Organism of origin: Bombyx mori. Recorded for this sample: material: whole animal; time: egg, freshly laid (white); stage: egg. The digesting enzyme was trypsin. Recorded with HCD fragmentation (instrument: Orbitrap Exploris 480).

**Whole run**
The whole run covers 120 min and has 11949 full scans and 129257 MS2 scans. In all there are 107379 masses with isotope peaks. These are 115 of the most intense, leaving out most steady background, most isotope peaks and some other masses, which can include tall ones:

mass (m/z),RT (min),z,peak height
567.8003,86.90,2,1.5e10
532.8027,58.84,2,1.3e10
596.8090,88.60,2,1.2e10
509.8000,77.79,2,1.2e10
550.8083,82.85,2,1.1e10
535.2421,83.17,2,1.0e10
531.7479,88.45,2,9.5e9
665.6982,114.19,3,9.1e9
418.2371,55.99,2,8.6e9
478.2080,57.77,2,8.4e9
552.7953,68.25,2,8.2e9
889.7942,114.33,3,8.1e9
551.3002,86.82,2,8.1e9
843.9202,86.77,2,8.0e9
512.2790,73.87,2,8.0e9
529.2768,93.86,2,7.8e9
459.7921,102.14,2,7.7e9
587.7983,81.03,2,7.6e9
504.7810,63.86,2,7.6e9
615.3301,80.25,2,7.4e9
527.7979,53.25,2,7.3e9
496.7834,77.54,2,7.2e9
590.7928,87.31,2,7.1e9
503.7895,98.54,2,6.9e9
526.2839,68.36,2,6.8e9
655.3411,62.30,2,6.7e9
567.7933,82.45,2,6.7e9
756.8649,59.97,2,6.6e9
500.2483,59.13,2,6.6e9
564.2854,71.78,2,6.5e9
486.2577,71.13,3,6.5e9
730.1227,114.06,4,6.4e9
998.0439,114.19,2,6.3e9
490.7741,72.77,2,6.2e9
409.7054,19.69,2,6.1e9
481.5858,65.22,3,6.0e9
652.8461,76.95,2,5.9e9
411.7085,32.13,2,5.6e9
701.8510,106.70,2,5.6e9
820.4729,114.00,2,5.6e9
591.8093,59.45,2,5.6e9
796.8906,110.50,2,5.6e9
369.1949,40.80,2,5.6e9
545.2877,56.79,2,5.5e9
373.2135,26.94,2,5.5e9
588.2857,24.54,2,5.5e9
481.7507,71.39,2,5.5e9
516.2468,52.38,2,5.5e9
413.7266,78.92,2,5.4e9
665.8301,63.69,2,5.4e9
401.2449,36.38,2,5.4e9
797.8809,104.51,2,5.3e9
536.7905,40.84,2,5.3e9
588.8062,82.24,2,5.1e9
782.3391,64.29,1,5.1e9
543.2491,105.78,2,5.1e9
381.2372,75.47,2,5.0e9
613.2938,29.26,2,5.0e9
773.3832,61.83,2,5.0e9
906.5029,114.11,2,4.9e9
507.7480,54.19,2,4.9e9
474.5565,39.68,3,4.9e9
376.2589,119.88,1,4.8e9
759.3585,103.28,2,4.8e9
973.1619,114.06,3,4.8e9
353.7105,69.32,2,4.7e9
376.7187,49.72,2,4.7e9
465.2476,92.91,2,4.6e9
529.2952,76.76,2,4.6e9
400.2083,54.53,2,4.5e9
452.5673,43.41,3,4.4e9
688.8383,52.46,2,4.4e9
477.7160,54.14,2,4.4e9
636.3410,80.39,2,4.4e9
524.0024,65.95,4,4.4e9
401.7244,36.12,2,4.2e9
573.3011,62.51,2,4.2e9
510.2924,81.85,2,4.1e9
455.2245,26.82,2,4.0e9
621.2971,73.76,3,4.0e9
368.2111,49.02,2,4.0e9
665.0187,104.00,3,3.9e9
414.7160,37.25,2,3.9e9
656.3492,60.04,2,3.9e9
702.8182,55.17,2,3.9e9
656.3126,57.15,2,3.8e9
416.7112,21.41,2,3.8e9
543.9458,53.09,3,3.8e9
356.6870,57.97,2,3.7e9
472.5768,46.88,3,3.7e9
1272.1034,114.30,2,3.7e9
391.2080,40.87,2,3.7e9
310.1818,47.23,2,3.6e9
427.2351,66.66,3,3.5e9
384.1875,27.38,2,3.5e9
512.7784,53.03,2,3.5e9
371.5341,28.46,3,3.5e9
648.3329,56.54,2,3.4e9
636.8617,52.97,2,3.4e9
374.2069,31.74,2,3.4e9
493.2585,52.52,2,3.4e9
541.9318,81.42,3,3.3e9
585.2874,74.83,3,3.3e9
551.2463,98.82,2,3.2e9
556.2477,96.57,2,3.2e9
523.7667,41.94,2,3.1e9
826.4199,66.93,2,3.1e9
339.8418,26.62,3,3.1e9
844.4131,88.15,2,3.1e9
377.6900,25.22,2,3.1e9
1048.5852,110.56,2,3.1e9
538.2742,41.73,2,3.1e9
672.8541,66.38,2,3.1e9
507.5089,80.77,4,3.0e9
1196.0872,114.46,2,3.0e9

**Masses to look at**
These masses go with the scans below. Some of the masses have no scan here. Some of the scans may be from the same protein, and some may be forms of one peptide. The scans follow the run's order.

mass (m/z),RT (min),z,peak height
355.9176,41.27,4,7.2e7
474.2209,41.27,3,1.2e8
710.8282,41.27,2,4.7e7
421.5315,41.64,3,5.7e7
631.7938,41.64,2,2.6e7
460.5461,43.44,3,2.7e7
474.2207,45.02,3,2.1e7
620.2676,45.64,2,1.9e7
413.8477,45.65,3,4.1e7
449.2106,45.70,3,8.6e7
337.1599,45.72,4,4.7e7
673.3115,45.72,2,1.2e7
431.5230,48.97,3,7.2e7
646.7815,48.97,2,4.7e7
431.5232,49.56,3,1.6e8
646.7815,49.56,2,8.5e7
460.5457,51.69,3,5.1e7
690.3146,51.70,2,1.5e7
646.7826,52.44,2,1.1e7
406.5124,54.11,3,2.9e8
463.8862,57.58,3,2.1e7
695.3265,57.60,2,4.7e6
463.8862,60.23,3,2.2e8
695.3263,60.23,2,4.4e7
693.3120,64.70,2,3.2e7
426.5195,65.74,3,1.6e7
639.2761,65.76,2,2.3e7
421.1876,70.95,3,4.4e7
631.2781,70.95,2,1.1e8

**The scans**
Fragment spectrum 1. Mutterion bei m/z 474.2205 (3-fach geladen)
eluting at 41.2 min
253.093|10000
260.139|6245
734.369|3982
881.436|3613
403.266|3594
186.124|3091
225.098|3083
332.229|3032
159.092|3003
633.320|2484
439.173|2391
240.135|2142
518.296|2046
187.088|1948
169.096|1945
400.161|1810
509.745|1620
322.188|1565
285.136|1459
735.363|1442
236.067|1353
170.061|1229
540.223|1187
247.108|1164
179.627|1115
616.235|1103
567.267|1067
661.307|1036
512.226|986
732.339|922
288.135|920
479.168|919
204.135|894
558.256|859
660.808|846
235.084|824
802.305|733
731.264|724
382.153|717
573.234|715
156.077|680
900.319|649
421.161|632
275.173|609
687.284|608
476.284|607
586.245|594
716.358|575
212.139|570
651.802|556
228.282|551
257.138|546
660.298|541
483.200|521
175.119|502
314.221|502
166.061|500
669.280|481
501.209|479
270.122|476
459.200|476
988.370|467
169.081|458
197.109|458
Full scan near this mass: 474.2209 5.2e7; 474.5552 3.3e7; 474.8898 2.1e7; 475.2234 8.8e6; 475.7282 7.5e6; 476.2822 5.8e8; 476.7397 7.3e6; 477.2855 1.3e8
Ranked matches:
1) TWDHFTDDAKK(cam), 0.55
2) TWDHFTDDAK(cam)K, 0.20
3) none of these, 0.25
Fragment matches (top candidate):
- 159.092: imm W
- 186.124: y1-H2O
- 204.135: y1
- 225.098: int(DH-CO)
- 253.093: int(DH)
- 257.138: int(HF-CO)
- 260.139: a2
- 270.122: b2-H2O
- 285.136: int(HF)
- 288.135: b2
- 314.221: y2-H2O
- 332.229: y2
- 400.161: int(DHF)
- 403.266: y3
- 439.173: int(WDH)
- 501.209: int(DHFT)
- 509.745: y8++
- 512.226: a4
- 518.296: y4
- 540.223: b4
- 558.256: y9-H2O++
- 567.267: y9++
- 586.245: int(WDHF)
- 633.320: y5
- 651.802: y10-NH3++
- 660.298: y10++
- 669.280: b5-H2O
- 687.284: b5
- 716.358: y6-H2O
- 734.369: y6
- 881.436: y7

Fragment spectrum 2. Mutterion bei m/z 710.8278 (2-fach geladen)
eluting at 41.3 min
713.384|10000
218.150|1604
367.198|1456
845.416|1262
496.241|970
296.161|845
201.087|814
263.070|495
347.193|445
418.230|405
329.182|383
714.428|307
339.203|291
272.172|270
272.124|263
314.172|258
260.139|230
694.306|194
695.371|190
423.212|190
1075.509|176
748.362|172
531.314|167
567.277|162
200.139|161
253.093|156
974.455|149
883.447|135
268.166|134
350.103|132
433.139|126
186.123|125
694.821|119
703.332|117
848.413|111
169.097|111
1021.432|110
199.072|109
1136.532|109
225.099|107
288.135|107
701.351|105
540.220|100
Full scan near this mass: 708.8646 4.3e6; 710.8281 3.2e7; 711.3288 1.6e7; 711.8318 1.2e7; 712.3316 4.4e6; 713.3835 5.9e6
Ranked matches: none found

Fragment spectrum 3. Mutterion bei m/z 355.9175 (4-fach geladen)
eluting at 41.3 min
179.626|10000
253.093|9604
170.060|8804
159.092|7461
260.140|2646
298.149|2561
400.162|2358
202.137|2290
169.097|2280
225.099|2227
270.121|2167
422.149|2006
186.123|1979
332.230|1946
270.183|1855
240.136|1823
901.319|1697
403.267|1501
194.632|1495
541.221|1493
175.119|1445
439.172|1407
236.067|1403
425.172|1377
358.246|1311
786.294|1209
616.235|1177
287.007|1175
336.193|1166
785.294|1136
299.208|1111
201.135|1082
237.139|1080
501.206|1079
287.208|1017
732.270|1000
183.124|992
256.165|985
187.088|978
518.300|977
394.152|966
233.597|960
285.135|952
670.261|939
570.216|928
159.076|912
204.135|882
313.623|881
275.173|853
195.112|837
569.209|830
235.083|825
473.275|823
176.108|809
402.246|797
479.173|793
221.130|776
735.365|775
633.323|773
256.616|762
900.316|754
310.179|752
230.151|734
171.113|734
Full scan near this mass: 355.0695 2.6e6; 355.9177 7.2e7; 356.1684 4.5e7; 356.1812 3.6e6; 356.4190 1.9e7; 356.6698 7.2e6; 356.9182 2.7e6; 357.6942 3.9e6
Ranked matches:
1) TWDHFTDDAKK(cam), 0.35
2) TWDHFTDDAK(cam)K, 0.05
3) none of these, 0.60
Fragment matches (top candidate):
- 159.092: imm W
- 186.123: y1-H2O
- 202.137: y3++
- 204.135: y1
- 260.140: a2
- 270.121: b2-H2O
- 332.230: y2
- 403.267: y3
- 518.300: y4
- 633.323: y5

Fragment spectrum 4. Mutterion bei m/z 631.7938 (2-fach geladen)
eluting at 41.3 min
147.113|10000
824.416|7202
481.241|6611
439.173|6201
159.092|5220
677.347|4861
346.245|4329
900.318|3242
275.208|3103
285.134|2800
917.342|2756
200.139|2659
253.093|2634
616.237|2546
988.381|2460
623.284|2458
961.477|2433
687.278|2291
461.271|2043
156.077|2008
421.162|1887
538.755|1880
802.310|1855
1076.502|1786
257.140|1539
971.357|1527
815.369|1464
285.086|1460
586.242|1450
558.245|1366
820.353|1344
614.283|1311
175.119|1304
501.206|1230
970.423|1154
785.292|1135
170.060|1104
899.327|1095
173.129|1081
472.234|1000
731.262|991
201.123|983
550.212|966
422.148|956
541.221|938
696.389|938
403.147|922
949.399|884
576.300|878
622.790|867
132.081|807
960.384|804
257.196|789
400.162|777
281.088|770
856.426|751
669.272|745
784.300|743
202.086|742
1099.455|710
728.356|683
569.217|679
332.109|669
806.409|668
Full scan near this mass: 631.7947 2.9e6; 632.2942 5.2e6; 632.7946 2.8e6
Ranked matches:
1) WDHFTDDAKK, 0.99
Fragment matches:
- 147.113: y1
- 159.092: imm W
- 200.139: int(AK)
- 253.093: int(DH)
- 257.140: int(HF-CO)
- 257.196: y2-H2O
- 275.208: y2
- 285.134: int(HF)
- 332.109: int(TDD)
- 346.245: y3
- 400.162: int(DHF)
- 403.147: int(TDDA)
- 421.162: b3-H2O
- 439.173: b3
- 461.271: y4
- 472.234: y8-H2O++
- 481.241: y8++
- 501.206: int(DHFT)
- 538.755: y9++
- 558.245: a4
- 576.300: y5
- 586.242: b4
- 622.790: precursor-H2O++
- 623.284: precursor-NH3++
- 669.272: b5-H2O
- 677.347: y6
- 784.300: b6-H2O
- 802.310: b6
- 806.409: y7-H2O
- 824.416: y7
- 899.327: b7-H2O
- 917.342: b7
- 960.384: a8
- 961.477: y8
- 988.381: b8
- 1076.502: y9
- 1099.455: b9-NH3

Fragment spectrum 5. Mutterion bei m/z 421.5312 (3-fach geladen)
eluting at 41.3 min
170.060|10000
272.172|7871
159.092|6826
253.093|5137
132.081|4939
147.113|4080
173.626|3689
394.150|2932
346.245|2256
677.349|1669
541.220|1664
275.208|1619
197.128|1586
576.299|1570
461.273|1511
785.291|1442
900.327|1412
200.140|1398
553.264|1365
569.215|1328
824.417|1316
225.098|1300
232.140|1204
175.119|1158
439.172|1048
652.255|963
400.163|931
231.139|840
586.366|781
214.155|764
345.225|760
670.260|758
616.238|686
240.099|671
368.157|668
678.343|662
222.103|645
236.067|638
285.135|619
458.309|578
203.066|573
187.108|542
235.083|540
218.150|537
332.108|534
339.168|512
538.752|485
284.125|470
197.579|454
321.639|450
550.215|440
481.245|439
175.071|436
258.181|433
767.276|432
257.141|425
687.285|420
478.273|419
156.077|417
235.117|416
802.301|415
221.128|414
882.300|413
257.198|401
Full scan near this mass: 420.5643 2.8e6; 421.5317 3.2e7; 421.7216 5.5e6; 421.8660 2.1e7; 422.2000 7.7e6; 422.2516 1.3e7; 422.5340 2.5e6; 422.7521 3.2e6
The same neutral mass as scan 4, at another charge and at about the same time. Shared peaks include scan 4's y2, y3, y4, y5, y6, y7, y8++ and y9++.
Ranked matches:
1) WDHFTDDAKK, 0.99
Fragment matches:
- 147.113: y1
- 159.092: imm W
- 173.626: y3++
- 231.139: y4++
- 257.198: y2-H2O
- 258.181: y2-NH3
- 275.208: y2
- 332.108: int(TDD)
- 346.245: y3
- 400.163: int(DHF)
- 439.172: b3
- 461.273: y4
- 481.245: y8++
- 538.752: y9++
- 576.299: y5
- 677.349: y6
- 687.285: b5
- 824.417: y7

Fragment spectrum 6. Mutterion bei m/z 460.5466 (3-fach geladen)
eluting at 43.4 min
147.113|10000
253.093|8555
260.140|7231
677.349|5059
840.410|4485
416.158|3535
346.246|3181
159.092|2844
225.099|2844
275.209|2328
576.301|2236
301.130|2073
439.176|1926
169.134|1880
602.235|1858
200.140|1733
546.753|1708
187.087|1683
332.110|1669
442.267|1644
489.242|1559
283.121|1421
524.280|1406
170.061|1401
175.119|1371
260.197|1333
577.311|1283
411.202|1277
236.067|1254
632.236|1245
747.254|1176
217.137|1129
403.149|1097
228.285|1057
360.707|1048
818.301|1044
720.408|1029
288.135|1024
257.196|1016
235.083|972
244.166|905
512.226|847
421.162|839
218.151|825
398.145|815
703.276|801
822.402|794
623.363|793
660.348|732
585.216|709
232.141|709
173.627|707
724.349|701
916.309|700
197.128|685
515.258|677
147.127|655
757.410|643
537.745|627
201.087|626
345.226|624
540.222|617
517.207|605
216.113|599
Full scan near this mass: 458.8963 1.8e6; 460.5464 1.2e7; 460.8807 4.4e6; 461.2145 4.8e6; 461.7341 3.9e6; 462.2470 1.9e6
Ranked matches: unassigned

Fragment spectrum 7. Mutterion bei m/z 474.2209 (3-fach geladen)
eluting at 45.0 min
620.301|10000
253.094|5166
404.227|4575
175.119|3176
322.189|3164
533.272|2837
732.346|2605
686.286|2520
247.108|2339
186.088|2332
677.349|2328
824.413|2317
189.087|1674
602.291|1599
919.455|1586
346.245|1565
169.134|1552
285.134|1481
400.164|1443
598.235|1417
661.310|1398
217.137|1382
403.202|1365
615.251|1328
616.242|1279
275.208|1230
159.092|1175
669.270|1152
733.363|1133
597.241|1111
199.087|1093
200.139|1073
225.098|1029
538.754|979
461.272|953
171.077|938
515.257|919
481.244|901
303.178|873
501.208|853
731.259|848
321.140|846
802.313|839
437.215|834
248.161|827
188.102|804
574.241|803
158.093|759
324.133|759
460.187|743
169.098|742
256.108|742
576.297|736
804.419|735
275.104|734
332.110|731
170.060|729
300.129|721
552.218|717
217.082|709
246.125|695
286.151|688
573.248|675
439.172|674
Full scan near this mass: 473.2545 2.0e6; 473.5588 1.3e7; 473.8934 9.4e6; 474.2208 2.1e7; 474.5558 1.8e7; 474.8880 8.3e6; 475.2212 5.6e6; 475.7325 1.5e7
Ranked matches:
1) (cam)-TWDHFTDDAKK, 0.35
2) none of these, 0.65
Fragment matches:
- 159.092: imm W
- 275.208: y2
- 346.245: y3
- 460.187: b3
- 461.272: y4
- 481.244: y8++
- 538.754: y9++
- 576.297: y5
- 597.241: b4
- 677.349: y6
- 824.413: y7

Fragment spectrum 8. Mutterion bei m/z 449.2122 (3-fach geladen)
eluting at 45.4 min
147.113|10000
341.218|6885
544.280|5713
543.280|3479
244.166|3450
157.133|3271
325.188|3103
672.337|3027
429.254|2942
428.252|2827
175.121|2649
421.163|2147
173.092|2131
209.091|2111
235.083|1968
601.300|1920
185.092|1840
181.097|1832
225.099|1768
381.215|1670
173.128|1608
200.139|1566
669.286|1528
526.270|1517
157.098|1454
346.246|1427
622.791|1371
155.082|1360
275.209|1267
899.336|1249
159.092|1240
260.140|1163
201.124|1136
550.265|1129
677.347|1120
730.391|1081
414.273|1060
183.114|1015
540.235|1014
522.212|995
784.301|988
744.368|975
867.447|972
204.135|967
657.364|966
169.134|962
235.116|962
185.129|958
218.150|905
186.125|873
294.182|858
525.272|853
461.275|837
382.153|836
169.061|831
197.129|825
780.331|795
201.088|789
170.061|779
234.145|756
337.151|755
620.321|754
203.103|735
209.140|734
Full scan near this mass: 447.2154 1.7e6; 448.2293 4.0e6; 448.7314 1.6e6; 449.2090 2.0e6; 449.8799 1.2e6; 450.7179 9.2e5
Compared with scan 4, the neutral mass is about 83.04 Da heavier. Recurring here: scan 4's y1, y2, y3, y4 and y6. Shifted by that mass: scan 4's b3 to 522.212 (b4 here), b4 to 669.286 (b5 here).
Ranked matches:
1) TWD(-h2o)HFTDDAKK, 0.80
2) none of these, 0.20
Fragment matches:
- 147.113: y1
- 159.092: imm W
- 260.140: a2
- 275.209: y2
- 346.246: y3
- 461.275: y4
- 522.212: b4
- 622.791: y10++
- 669.286: b5
- 677.347: y6

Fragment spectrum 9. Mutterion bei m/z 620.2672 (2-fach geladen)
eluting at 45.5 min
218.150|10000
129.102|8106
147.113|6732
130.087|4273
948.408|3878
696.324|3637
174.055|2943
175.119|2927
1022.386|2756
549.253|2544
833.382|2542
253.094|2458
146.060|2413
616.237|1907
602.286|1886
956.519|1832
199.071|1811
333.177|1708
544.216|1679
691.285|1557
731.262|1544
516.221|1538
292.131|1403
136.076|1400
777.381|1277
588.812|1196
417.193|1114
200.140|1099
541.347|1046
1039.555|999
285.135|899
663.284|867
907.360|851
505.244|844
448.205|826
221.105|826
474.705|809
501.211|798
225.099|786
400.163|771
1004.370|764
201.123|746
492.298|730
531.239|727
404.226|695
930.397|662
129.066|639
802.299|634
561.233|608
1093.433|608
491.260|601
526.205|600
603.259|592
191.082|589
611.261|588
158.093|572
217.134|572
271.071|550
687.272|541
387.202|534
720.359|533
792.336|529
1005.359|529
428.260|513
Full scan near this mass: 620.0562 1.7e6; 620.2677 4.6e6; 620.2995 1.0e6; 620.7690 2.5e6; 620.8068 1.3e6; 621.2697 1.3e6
Ranked matches:
1) TW(kyn)DHFTDDAK, 0.90
Fragment matches:
- 129.102: y1-H2O
- 130.087: y1-NH3
- 147.113: y1
- 200.140: y2-H2O
- 201.123: y2-NH3
- 218.150: y2
- 225.099: int(DH-CO)
- 253.094: int(DH)
- 285.135: int(HF)
- 292.131: b2
- 333.177: y3
- 400.163: int(DHF)
- 417.193: y7++
- 448.205: y4
- 474.705: y8++
- 501.211: int(DHFT)
- 516.221: a4
- 526.205: b4-H2O
- 531.239: y5-H2O
- 544.216: b4
- 549.253: y5
- 561.233: y9-NH3++
- 611.261: precursor-H2O++
- 691.285: b5
- 696.324: y6
- 792.336: b6
- 833.382: y7
- 907.360: b7
- 930.397: y8-H2O
- 948.408: y8
- 1004.370: b8-H2O
- 1022.386: b8
- 1093.433: b9

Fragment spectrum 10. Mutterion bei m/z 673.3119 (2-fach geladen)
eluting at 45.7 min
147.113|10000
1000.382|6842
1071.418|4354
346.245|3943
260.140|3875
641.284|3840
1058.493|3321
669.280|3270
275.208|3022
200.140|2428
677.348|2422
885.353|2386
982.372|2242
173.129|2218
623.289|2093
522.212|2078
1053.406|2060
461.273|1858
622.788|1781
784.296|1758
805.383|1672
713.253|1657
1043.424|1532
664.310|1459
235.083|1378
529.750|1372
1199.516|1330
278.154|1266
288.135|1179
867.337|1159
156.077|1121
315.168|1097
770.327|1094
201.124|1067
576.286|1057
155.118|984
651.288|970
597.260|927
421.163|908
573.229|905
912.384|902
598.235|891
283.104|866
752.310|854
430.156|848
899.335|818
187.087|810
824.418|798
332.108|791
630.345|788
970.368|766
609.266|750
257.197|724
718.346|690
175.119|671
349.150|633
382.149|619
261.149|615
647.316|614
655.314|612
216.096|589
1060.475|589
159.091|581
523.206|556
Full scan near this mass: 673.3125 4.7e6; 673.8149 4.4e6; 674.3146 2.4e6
Against scan 4, this peptide measures about 83.04 Da heavier. The peaks in common include that scan's y1, y2, y3, y4, y6 and y7. Moved by the same mass: that scan's b3 to 522.212 (b4 here), b4 to 669.280 (b5 here), b6 to 885.353 (b7 here), b7 to 1000.382 (b8 here), b8 to 1071.418 (b9 here).
Ranked matches:
1) TWD(-h2o)HFTDDAKK, 0.90
Fragment matches:
- 147.113: y1
- 159.091: imm W
- 200.140: int(AK)
- 235.083: int(D(-h2o)H)
- 257.197: y2-H2O
- 260.140: a2
- 275.208: y2
- 288.135: b2
- 315.168: int(DAK)
- 332.108: int(TDD)
- 346.245: y3
- 382.149: int(D(-h2o)HF)
- 421.163: int(WD(-h2o)H)
- 461.273: y4
- 522.212: b4
- 529.750: y9++
- 622.788: y10++
- 623.289: y10++ 13C
- 641.284: a5
- 664.310: precursor-H2O++
- 669.280: b5
- 677.348: y6
- 752.310: b6-H2O
- 770.327: b6
- 824.418: y7
- 867.337: b7-H2O
- 885.353: b7
- 982.372: b8-H2O
- 1000.382: b8
- 1043.424: a9
- 1053.406: b9-H2O
- 1058.493: y9
- 1071.418: b9
- 1199.516: b10

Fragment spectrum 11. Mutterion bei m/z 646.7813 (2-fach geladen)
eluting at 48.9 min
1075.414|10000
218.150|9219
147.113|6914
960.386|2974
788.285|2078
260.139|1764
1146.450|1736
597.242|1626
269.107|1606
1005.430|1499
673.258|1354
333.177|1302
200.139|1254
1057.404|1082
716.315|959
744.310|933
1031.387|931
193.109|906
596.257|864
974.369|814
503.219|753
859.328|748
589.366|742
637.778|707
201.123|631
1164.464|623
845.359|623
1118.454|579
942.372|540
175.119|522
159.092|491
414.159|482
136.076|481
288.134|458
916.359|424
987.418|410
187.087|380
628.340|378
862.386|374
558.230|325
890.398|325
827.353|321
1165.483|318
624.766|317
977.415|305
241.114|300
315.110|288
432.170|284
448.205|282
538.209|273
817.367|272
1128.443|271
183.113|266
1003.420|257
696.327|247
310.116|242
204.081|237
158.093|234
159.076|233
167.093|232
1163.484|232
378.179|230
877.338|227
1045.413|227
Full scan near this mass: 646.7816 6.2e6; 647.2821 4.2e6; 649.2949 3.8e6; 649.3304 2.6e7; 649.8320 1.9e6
Relative to scan 9, this peptide measures about 53.03 Da heavier. Shared peaks include that scan's y1, y2, y3, y4 and y6. Shifted by that mass: that scan's b4 to 597.242, b5 to 744.310, b6 to 845.359, b7 to 960.386, b8 to 1075.414.
Ranked matches:
1) TWDH(cam)FTDDAK, 0.90
Fragment matches:
- 147.113: y1
- 159.092: imm W
- 200.139: y2-H2O
- 201.123: y2-NH3
- 218.150: y2
- 260.139: a2
- 288.134: b2
- 310.116: int(DH(cam))
- 333.177: y3
- 448.205: y4
- 503.219: y8++
- 538.209: b8++
- 558.230: int(DH(cam)FT)
- 596.257: y9++
- 597.242: b4
- 637.778: precursor-H2O++
- 696.327: y6
- 716.315: a5
- 744.310: b5
- 817.367: a6
- 827.353: b6-H2O
- 845.359: b6
- 890.398: y7
- 942.372: b7-H2O
- 960.386: b7
- 987.418: y8-H2O
- 1005.430: y8
- 1057.404: b8-H2O
- 1075.414: b8
- 1118.454: a9
- 1128.443: b9-H2O
- 1146.450: b9

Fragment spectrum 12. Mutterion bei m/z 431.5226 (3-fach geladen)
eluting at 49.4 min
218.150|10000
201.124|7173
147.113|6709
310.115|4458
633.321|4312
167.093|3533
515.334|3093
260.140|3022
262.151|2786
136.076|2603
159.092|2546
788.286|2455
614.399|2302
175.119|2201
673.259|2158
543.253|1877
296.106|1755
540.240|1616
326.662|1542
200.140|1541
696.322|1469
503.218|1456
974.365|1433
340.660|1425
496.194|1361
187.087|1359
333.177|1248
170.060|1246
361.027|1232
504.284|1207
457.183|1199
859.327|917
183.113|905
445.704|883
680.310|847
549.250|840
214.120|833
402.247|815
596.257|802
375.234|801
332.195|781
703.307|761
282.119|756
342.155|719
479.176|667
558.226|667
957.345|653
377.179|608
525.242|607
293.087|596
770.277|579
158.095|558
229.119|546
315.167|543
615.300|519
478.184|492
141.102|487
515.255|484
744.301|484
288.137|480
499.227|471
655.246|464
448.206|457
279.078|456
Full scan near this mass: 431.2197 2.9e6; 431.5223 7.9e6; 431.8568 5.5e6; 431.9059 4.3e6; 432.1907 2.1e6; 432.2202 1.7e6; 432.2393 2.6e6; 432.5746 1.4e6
The same neutral mass as scan 11, at another charge. Shared peaks include scan 11's b2, y1, y2, y3, y4, y6, y8++ and y9++.
Ranked matches:
1) TWDH(cam)FTDDAK, 0.75
2) none of these, 0.25
Fragment matches:
- 147.113: y1
- 159.092: imm W
- 167.093: y3++
- 200.140: y2-H2O
- 201.124: y2-NH3
- 218.150: y2
- 260.140: a2
- 282.119: int(DH(cam)-CO)
- 288.137: b2
- 310.115: int(DH(cam))
- 315.167: y3-H2O
- 333.177: y3
- 342.155: int(H(cam)F)
- 445.704: y7++
- 448.206: y4
- 457.183: int(DH(cam)F)
- 479.176: int(FTDD)
- 496.194: int(WDH(cam))
- 503.218: y8++
- 549.250: y5
- 596.257: y9++
- 696.322: y6

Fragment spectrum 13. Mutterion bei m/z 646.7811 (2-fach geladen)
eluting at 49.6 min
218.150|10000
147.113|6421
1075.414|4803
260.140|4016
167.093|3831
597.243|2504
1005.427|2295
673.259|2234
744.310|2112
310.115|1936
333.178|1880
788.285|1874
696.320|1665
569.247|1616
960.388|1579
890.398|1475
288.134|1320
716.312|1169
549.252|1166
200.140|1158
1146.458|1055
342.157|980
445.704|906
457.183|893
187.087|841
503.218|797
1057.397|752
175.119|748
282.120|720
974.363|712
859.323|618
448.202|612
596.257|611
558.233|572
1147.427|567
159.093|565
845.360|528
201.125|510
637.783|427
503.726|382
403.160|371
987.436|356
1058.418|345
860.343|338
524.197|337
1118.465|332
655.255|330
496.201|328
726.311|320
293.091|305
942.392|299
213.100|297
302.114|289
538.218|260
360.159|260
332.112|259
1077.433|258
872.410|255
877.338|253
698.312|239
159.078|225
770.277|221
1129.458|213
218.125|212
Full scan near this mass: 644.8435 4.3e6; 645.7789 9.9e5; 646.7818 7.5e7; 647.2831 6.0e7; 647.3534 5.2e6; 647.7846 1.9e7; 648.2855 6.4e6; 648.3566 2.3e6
The same precursor as scan 11. The peaks in common include that scan's y2, y3, y4, y6, y7, y8, y8++ and y9++.
Ranked matches:
1) TWDH(cam)FTDDAK, 0.90
Fragment matches:
- 147.113: y1
- 159.093: imm W
- 200.140: y2-H2O
- 201.125: y2-NH3
- 218.150: y2
- 260.140: a2
- 282.120: int(DH(cam)-CO)
- 288.134: b2
- 302.114: int(WD)
- 310.115: int(DH(cam))
- 332.112: int(TDD)
- 333.178: y3
- 342.157: int(H(cam)F)
- 403.160: b3
- 445.704: y7++
- 448.202: y4
- 457.183: int(DH(cam)F)
- 503.218: y8++
- 549.252: y5
- 558.233: int(DH(cam)FT)
- 569.247: a4
- 596.257: y9++
- 597.243: b4
- 696.320: y6
- 716.312: a5
- 744.310: b5
- 845.360: b6
- 890.398: y7
- 960.388: b7
- 1005.427: y8
- 1057.397: b8-H2O
- 1075.414: b8
- 1146.458: b9

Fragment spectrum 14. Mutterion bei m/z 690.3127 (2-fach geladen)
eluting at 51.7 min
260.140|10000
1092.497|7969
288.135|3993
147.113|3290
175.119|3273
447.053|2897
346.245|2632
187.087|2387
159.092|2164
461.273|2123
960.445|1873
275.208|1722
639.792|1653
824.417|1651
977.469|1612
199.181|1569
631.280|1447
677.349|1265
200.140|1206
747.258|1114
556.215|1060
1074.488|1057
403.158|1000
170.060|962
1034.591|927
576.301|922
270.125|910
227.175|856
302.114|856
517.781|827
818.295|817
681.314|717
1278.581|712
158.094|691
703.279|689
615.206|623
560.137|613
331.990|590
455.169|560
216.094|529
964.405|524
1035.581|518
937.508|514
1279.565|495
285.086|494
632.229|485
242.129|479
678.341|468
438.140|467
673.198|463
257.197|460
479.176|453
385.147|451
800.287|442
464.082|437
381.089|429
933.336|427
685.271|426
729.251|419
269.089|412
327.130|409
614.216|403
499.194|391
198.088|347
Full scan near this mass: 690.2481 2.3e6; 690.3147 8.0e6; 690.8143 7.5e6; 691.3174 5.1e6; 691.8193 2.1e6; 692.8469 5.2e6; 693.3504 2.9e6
Compared with scan 10, this peptide measures about 34.00 Da heavier. Recurring here: scan 10's b2, y1, y2, y3, y4, y6 and y7. Shifted by that mass, divided by the ion's charge: scan 10's b4 to 556.215, b5 to 703.279, y9 to 1092.497, y10++ to 639.792.
Ranked matches:
1) TWDH(ox)FTDDAKK, 0.90
Fragment matches:
- 147.113: y1
- 159.092: imm W
- 200.140: int(AK)
- 257.197: y2-H2O
- 260.140: a2
- 269.089: int(DH(ox))
- 270.125: b2-H2O
- 275.208: y2
- 288.135: b2
- 302.114: int(WD)
- 346.245: y3
- 385.147: b3-H2O
- 403.158: b3
- 455.169: int(WDH(ox))
- 461.273: y4
- 479.176: int(FTDD)
- 556.215: b4
- 576.301: y5
- 631.280: y10-NH3++
- 639.792: y10++
- 677.349: y6
- 681.314: precursor-H2O++
- 685.271: b5-H2O
- 703.279: b5
- 824.417: y7
- 960.445: y8-NH3
- 977.469: y8
- 1074.488: y9-H2O
- 1092.497: y9
- 1278.581: y10

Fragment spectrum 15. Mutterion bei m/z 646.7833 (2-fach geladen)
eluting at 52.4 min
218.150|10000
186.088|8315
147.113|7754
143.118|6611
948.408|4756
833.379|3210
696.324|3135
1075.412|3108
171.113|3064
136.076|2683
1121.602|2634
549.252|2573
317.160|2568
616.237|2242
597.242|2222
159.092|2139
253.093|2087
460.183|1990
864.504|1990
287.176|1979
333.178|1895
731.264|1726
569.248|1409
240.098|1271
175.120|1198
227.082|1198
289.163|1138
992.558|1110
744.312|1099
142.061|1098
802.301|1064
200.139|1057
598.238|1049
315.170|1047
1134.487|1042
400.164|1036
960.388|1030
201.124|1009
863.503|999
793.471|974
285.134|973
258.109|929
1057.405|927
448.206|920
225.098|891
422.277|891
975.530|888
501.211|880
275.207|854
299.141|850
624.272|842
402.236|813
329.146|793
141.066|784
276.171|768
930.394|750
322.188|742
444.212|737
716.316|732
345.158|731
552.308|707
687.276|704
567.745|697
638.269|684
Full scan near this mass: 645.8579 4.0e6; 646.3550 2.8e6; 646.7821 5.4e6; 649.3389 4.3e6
Same precursor as scan 11, but 3 min later. A modification may sit on another residue here, which would move the fragments between the two sites. Shared peaks include that scan's b5, b7, b8, y1, y2, y3, y4 and y6.
Ranked matches:
1) (cam)-TWDHFTDDAK, 0.85
2) none of these, 0.15
Fragment matches:
- 147.113: y1
- 159.092: imm W
- 200.139: y2-H2O
- 201.124: y2-NH3
- 218.150: y2
- 225.098: int(DH-CO)
- 253.093: int(DH)
- 285.134: int(HF)
- 315.170: y3-H2O
- 317.160: a2
- 333.178: y3
- 345.158: b2
- 400.164: int(DHF)
- 448.206: y4
- 460.183: b3
- 501.211: int(DHFT)
- 549.252: y5
- 567.745: y9++
- 569.248: a4
- 597.242: b4
- 638.269: precursor-NH3++
- 696.324: y6
- 716.316: a5
- 744.312: b5
- 833.379: y7
- 930.394: y8-H2O
- 948.408: y8
- 960.388: b7
- 1057.405: b8-H2O
- 1075.412: b8
- 1134.487: y9

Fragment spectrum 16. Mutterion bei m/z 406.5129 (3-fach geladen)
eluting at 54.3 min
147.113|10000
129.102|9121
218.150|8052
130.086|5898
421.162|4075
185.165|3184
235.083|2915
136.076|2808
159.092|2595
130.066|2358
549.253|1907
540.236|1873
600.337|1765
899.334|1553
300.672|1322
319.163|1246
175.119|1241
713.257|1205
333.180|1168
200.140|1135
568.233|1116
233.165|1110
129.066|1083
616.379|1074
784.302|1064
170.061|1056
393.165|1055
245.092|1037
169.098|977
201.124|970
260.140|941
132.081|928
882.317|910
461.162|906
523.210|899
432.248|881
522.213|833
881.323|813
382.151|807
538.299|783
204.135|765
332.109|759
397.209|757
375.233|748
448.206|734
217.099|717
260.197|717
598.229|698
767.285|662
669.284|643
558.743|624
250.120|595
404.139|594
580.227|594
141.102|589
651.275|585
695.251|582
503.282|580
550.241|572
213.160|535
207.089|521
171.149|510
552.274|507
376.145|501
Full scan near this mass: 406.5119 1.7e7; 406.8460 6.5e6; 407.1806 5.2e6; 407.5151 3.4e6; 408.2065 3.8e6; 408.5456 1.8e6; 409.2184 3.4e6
Relative to scan 13, the neutral mass is about 75.03 Da lighter. Recurring here: that scan's y1, y2, y3, y4 and y5. Moved by the same mass, divided by the ion's charge: scan 13's b4 to 522.213, b5 to 669.284, y9++ to 558.743.
Ranked matches:
1) TWD(-h2o)HFTDDAK, 0.80
2) T(-h2o)WDHFTDDAK, 0.05
3) none of these, 0.15
Fragment matches (top candidate):
- 129.102: y1-H2O
- 130.086: y1-NH3
- 147.113: y1
- 159.092: imm W
- 200.140: y2-H2O
- 201.124: y2-NH3
- 218.150: y2
- 260.140: a2
- 332.109: int(TDD)
- 333.180: y3
- 382.151: int(D(-h2o)HF)
- 421.162: int(WD(-h2o)H)
- 448.206: y4
- 522.213: b4
- 549.253: y5
- 558.743: y9++
- 568.233: int(WD(-h2o)HF)
- 651.275: b5-H2O
- 669.284: b5

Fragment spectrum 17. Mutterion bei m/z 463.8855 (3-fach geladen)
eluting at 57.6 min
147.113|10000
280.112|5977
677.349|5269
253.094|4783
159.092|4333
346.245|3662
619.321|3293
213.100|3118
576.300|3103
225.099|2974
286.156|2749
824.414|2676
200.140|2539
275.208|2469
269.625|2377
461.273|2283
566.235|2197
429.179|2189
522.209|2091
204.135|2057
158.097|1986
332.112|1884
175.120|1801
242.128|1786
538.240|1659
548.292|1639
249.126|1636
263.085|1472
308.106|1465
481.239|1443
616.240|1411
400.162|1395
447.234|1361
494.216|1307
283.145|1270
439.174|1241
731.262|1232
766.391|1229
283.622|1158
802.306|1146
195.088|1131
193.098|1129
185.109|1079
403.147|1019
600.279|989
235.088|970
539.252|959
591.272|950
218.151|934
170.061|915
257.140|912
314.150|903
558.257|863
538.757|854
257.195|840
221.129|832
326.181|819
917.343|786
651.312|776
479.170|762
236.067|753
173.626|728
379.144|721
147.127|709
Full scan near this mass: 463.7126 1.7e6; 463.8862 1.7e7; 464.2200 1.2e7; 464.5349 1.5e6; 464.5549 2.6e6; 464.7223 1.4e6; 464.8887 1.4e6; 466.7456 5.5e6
Against scan 14, this peptide measures about 10.02 Da heavier. The peaks in common include scan 14's y1, y2, y3, y4, y5, y6 and y7. Moved by the same mass: scan 14's b4 to 566.235.
Ranked matches:
1) (+26)-TWDHFTDDAKK, 0.90
Fragment matches:
- 147.113: y1
- 159.092: imm W
- 173.626: y3++
- 257.195: y2-H2O
- 275.208: y2
- 283.622: b4++
- 286.156: a2
- 314.150: b2
- 346.245: y3
- 400.162: int(DHF)
- 403.147: int(TDDA)
- 429.179: b3
- 439.174: int(WDH)
- 461.273: y4
- 481.239: y8++
- 538.240: a4
- 538.757: y9++
- 566.235: b4
- 576.300: y5
- 677.349: y6
- 824.414: y7

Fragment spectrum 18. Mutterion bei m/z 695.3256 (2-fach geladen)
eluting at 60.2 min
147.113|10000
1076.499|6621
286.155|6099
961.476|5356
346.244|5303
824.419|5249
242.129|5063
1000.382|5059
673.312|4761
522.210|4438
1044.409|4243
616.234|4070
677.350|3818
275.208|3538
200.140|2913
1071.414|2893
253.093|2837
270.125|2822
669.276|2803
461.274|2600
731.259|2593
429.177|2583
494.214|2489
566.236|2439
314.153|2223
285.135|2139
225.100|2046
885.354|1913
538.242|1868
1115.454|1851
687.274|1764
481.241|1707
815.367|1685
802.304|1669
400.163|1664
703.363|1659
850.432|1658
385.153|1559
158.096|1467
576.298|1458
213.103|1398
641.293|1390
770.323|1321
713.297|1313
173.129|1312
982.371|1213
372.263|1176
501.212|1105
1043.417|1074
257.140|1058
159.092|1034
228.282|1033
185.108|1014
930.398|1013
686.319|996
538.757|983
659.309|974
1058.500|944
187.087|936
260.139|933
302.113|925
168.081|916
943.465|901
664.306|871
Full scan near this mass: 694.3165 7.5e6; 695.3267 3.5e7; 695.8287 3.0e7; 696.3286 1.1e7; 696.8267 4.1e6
The same neutral mass as scan 17, at another charge, but 3 min later. Shared peaks include that scan's y2, y3, y4, y5, y6, y7, y8++ and y9++.
Ranked matches:
1) (+26)-TWDHFTDDAKK, 0.85
2) none of these, 0.15
Fragment matches:
- 147.113: y1
- 159.092: imm W
- 200.140: int(AK)
- 225.100: int(DH-CO)
- 253.093: int(DH)
- 257.140: int(HF-CO)
- 275.208: y2
- 285.135: int(HF)
- 286.155: a2
- 302.113: int(WD)
- 314.153: b2
- 346.244: y3
- 400.163: int(DHF)
- 429.177: b3
- 461.274: y4
- 481.241: y8++
- 501.212: int(DHFT)
- 538.242: a4
- 538.757: y9++
- 566.236: b4
- 576.298: y5
- 677.350: y6
- 686.319: precursor-H2O++
- 713.297: b5
- 824.419: y7
- 943.465: y8-H2O
- 961.476: y8
- 1044.409: b8
- 1058.500: y9-H2O
- 1076.499: y9
- 1115.454: b9

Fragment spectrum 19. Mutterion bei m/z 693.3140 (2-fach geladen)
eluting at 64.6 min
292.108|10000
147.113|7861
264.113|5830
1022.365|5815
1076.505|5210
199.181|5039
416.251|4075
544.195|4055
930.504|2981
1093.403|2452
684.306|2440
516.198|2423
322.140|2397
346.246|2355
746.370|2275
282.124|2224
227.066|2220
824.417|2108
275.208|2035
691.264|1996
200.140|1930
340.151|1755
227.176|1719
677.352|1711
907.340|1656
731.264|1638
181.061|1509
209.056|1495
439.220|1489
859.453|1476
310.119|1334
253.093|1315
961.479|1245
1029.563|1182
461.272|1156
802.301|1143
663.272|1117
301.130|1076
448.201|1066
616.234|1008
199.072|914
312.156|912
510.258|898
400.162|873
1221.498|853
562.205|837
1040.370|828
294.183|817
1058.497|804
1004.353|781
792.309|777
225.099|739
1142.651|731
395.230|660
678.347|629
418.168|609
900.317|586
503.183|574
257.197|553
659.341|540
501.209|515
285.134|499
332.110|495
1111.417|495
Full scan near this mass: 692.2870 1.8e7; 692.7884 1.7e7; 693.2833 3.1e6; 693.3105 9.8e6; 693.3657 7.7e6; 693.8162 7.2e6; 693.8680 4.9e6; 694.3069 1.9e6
Ranked matches: none found

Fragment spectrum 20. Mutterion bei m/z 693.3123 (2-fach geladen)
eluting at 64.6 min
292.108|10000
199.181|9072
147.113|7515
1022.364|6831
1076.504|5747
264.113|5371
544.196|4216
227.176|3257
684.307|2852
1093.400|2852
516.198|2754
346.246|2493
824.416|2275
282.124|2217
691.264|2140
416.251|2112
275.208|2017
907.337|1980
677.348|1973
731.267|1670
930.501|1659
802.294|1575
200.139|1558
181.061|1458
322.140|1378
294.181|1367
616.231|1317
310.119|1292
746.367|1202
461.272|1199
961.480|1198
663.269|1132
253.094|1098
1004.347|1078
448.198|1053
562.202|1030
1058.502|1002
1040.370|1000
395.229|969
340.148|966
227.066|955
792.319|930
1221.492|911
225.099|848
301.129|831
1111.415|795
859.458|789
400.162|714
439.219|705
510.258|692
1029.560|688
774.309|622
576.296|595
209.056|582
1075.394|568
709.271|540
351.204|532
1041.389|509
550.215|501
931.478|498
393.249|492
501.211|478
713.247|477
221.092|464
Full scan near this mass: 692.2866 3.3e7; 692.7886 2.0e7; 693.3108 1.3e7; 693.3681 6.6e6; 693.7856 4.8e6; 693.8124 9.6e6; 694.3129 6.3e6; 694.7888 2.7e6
Ranked matches: unidentified

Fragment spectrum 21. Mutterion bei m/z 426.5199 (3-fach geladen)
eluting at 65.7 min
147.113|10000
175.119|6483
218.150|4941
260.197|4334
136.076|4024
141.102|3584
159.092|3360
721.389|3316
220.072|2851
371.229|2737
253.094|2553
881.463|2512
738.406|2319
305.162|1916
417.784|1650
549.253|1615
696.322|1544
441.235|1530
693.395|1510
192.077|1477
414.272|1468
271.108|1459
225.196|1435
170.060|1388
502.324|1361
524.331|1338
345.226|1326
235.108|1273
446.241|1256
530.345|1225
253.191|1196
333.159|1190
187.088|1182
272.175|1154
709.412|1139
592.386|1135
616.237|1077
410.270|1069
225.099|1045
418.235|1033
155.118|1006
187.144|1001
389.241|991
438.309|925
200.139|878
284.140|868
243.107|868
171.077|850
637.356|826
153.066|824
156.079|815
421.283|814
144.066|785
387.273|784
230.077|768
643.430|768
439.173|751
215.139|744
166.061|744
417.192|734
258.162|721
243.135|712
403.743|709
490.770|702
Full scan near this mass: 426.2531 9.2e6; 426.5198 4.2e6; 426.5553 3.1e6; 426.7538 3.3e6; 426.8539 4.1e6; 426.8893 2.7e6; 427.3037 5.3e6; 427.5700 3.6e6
Compared with scan 13, the neutral mass is about 15.01 Da lighter. Recurring here: that scan's y1, y2, y5 and y6.
Ranked matches:
1) (ac)-TWDHFTDDAK, 0.85
2) none of these, 0.15
Fragment matches:
- 144.066: b1
- 147.113: y1
- 159.092: imm W
- 200.139: y2-H2O
- 218.150: y2
- 417.192: y7++
- 439.173: int(WDH)
- 549.253: y5
- 696.322: y6

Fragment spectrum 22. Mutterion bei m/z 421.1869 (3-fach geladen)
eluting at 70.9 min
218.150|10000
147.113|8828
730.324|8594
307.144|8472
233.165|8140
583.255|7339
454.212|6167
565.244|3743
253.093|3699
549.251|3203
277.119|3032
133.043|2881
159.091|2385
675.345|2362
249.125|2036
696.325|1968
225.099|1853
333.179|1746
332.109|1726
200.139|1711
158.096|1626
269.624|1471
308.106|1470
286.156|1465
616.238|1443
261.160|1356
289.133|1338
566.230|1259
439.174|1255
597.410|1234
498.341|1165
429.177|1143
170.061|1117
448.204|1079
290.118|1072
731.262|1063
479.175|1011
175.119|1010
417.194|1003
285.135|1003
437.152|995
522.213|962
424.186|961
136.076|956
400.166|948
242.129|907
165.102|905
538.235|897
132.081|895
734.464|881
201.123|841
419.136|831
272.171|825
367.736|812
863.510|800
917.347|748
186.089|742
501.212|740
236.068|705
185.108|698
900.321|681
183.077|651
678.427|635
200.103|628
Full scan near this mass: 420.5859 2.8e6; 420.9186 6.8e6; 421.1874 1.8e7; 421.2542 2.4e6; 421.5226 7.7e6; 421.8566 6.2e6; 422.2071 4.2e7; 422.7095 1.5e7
Compared with scan 13, this peptide measures about 31.01 Da lighter. Shared peaks include scan 13's y1, y2, y3, y4, y5 and y6. Shifted by that mass: that scan's b4 to 566.230.
Ranked matches:
1) (+26)-TWDHFTDDAK, 0.90
Fragment matches:
- 147.113: y1
- 159.091: imm W
- 200.139: y2-H2O
- 201.123: y2-NH3
- 218.150: y2
- 286.156: a2
- 332.109: int(TDD)
- 333.179: y3
- 417.194: y7++
- 429.177: b3
- 439.174: int(WDH)
- 448.204: y4
- 479.175: int(FTDD)
- 501.212: int(DHFT)
- 549.251: y5
- 566.230: b4
- 696.325: y6

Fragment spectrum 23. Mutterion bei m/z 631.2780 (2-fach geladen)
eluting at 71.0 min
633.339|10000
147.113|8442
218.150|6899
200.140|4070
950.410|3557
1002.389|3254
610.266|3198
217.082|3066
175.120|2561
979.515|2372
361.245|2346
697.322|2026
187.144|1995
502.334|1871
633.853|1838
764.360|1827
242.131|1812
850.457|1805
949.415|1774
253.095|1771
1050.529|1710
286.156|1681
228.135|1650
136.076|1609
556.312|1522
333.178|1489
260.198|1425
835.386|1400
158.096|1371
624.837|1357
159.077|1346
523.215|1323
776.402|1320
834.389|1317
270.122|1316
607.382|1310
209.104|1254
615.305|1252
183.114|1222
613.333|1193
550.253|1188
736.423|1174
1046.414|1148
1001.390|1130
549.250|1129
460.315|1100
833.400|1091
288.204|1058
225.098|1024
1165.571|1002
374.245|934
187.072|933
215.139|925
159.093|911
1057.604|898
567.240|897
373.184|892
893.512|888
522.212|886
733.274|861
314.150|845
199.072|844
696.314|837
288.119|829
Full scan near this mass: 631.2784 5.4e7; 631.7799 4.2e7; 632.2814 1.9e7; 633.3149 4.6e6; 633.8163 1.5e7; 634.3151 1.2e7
Same neutral mass as scan 22, in a different charge state and at about the same time. Shared peaks include scan 22's y1, y2, y3, y5 and y6.
Ranked matches:
1) (+26)-TWDHFTDDAK, 0.90
Fragment matches:
- 147.113: y1
- 159.093: imm W
- 200.140: y2-H2O
- 218.150: y2
- 286.156: a2
- 314.150: b2
- 333.178: y3
- 549.250: y5
- 696.314: y6

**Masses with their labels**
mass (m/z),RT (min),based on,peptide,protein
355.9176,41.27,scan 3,TWDHFTDDAKK(cam) (only a guess),"Egg-specific protein (Q17219), if the peptide is right"
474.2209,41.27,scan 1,TWDHFTDDAKK(cam) (uncertain),"Egg-specific protein (Q17219), if the peptide is right"
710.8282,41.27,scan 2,unlabelled,-
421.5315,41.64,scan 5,WDHFTDDAKK,Egg-specific protein (Q17219)
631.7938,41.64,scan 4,WDHFTDDAKK,Egg-specific protein (Q17219)
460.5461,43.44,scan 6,unlabelled,-
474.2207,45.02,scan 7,(cam)-TWDHFTDDAKK (only a guess),"Egg-specific protein (Q17219), if the peptide is right"
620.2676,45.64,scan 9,TW(kyn)DHFTDDAK,Egg-specific protein (Q17219)
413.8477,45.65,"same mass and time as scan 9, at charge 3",TW(kyn)DHFTDDAK,Egg-specific protein (Q17219)
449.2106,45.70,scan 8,TWD(-h2o)HFTDDAKK (uncertain),"Egg-specific protein (Q17219), if the peptide is right"
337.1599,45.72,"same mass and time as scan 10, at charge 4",TWD(-h2o)HFTDDAKK,Egg-specific protein (Q17219)
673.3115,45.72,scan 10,TWD(-h2o)HFTDDAKK,Egg-specific protein (Q17219)
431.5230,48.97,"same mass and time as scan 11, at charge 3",TWDH(cam)FTDDAK,Egg-specific protein (Q17219)
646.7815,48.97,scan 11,TWDH(cam)FTDDAK,Egg-specific protein (Q17219)
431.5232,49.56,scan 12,TWDH(cam)FTDDAK (uncertain),"Egg-specific protein (Q17219), if the peptide is right"
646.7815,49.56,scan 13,TWDH(cam)FTDDAK,Egg-specific protein (Q17219)
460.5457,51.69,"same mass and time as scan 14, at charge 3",TWDH(ox)FTDDAKK,Egg-specific protein (Q17219)
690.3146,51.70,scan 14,TWDH(ox)FTDDAKK,Egg-specific protein (Q17219)
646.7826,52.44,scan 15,(cam)-TWDHFTDDAK,Egg-specific protein (Q17219)
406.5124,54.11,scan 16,TWD(-h2o)HFTDDAK (site uncertain),Egg-specific protein (Q17219)
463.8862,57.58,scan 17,(+26)-TWDHFTDDAKK,Egg-specific protein (Q17219)
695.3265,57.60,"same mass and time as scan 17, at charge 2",(+26)-TWDHFTDDAKK,Egg-specific protein (Q17219)
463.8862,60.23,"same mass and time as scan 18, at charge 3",(+26)-TWDHFTDDAKK,Egg-specific protein (Q17219)
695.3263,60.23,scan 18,(+26)-TWDHFTDDAKK,Egg-specific protein (Q17219)
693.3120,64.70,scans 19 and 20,unlabelled,-
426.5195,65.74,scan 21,(ac)-TWDHFTDDAK,Egg-specific protein (Q17219)
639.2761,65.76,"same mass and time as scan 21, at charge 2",(ac)-TWDHFTDDAK,Egg-specific protein (Q17219)
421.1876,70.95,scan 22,(+26)-TWDHFTDDAK,Egg-specific protein (Q17219)
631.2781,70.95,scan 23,(+26)-TWDHFTDDAK,Egg-specific protein (Q17219)

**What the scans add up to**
- Scans 4, 5, 9, 10, 11, 13, 14, 15, 16, 17, 18, 21, 22 and 23: 3 peptides of Egg-specific protein (693022, Q17219). These scans cover residues 160-170 of its 559 residues. Scans 1, 3, 7, 8 and 12 may belong here too.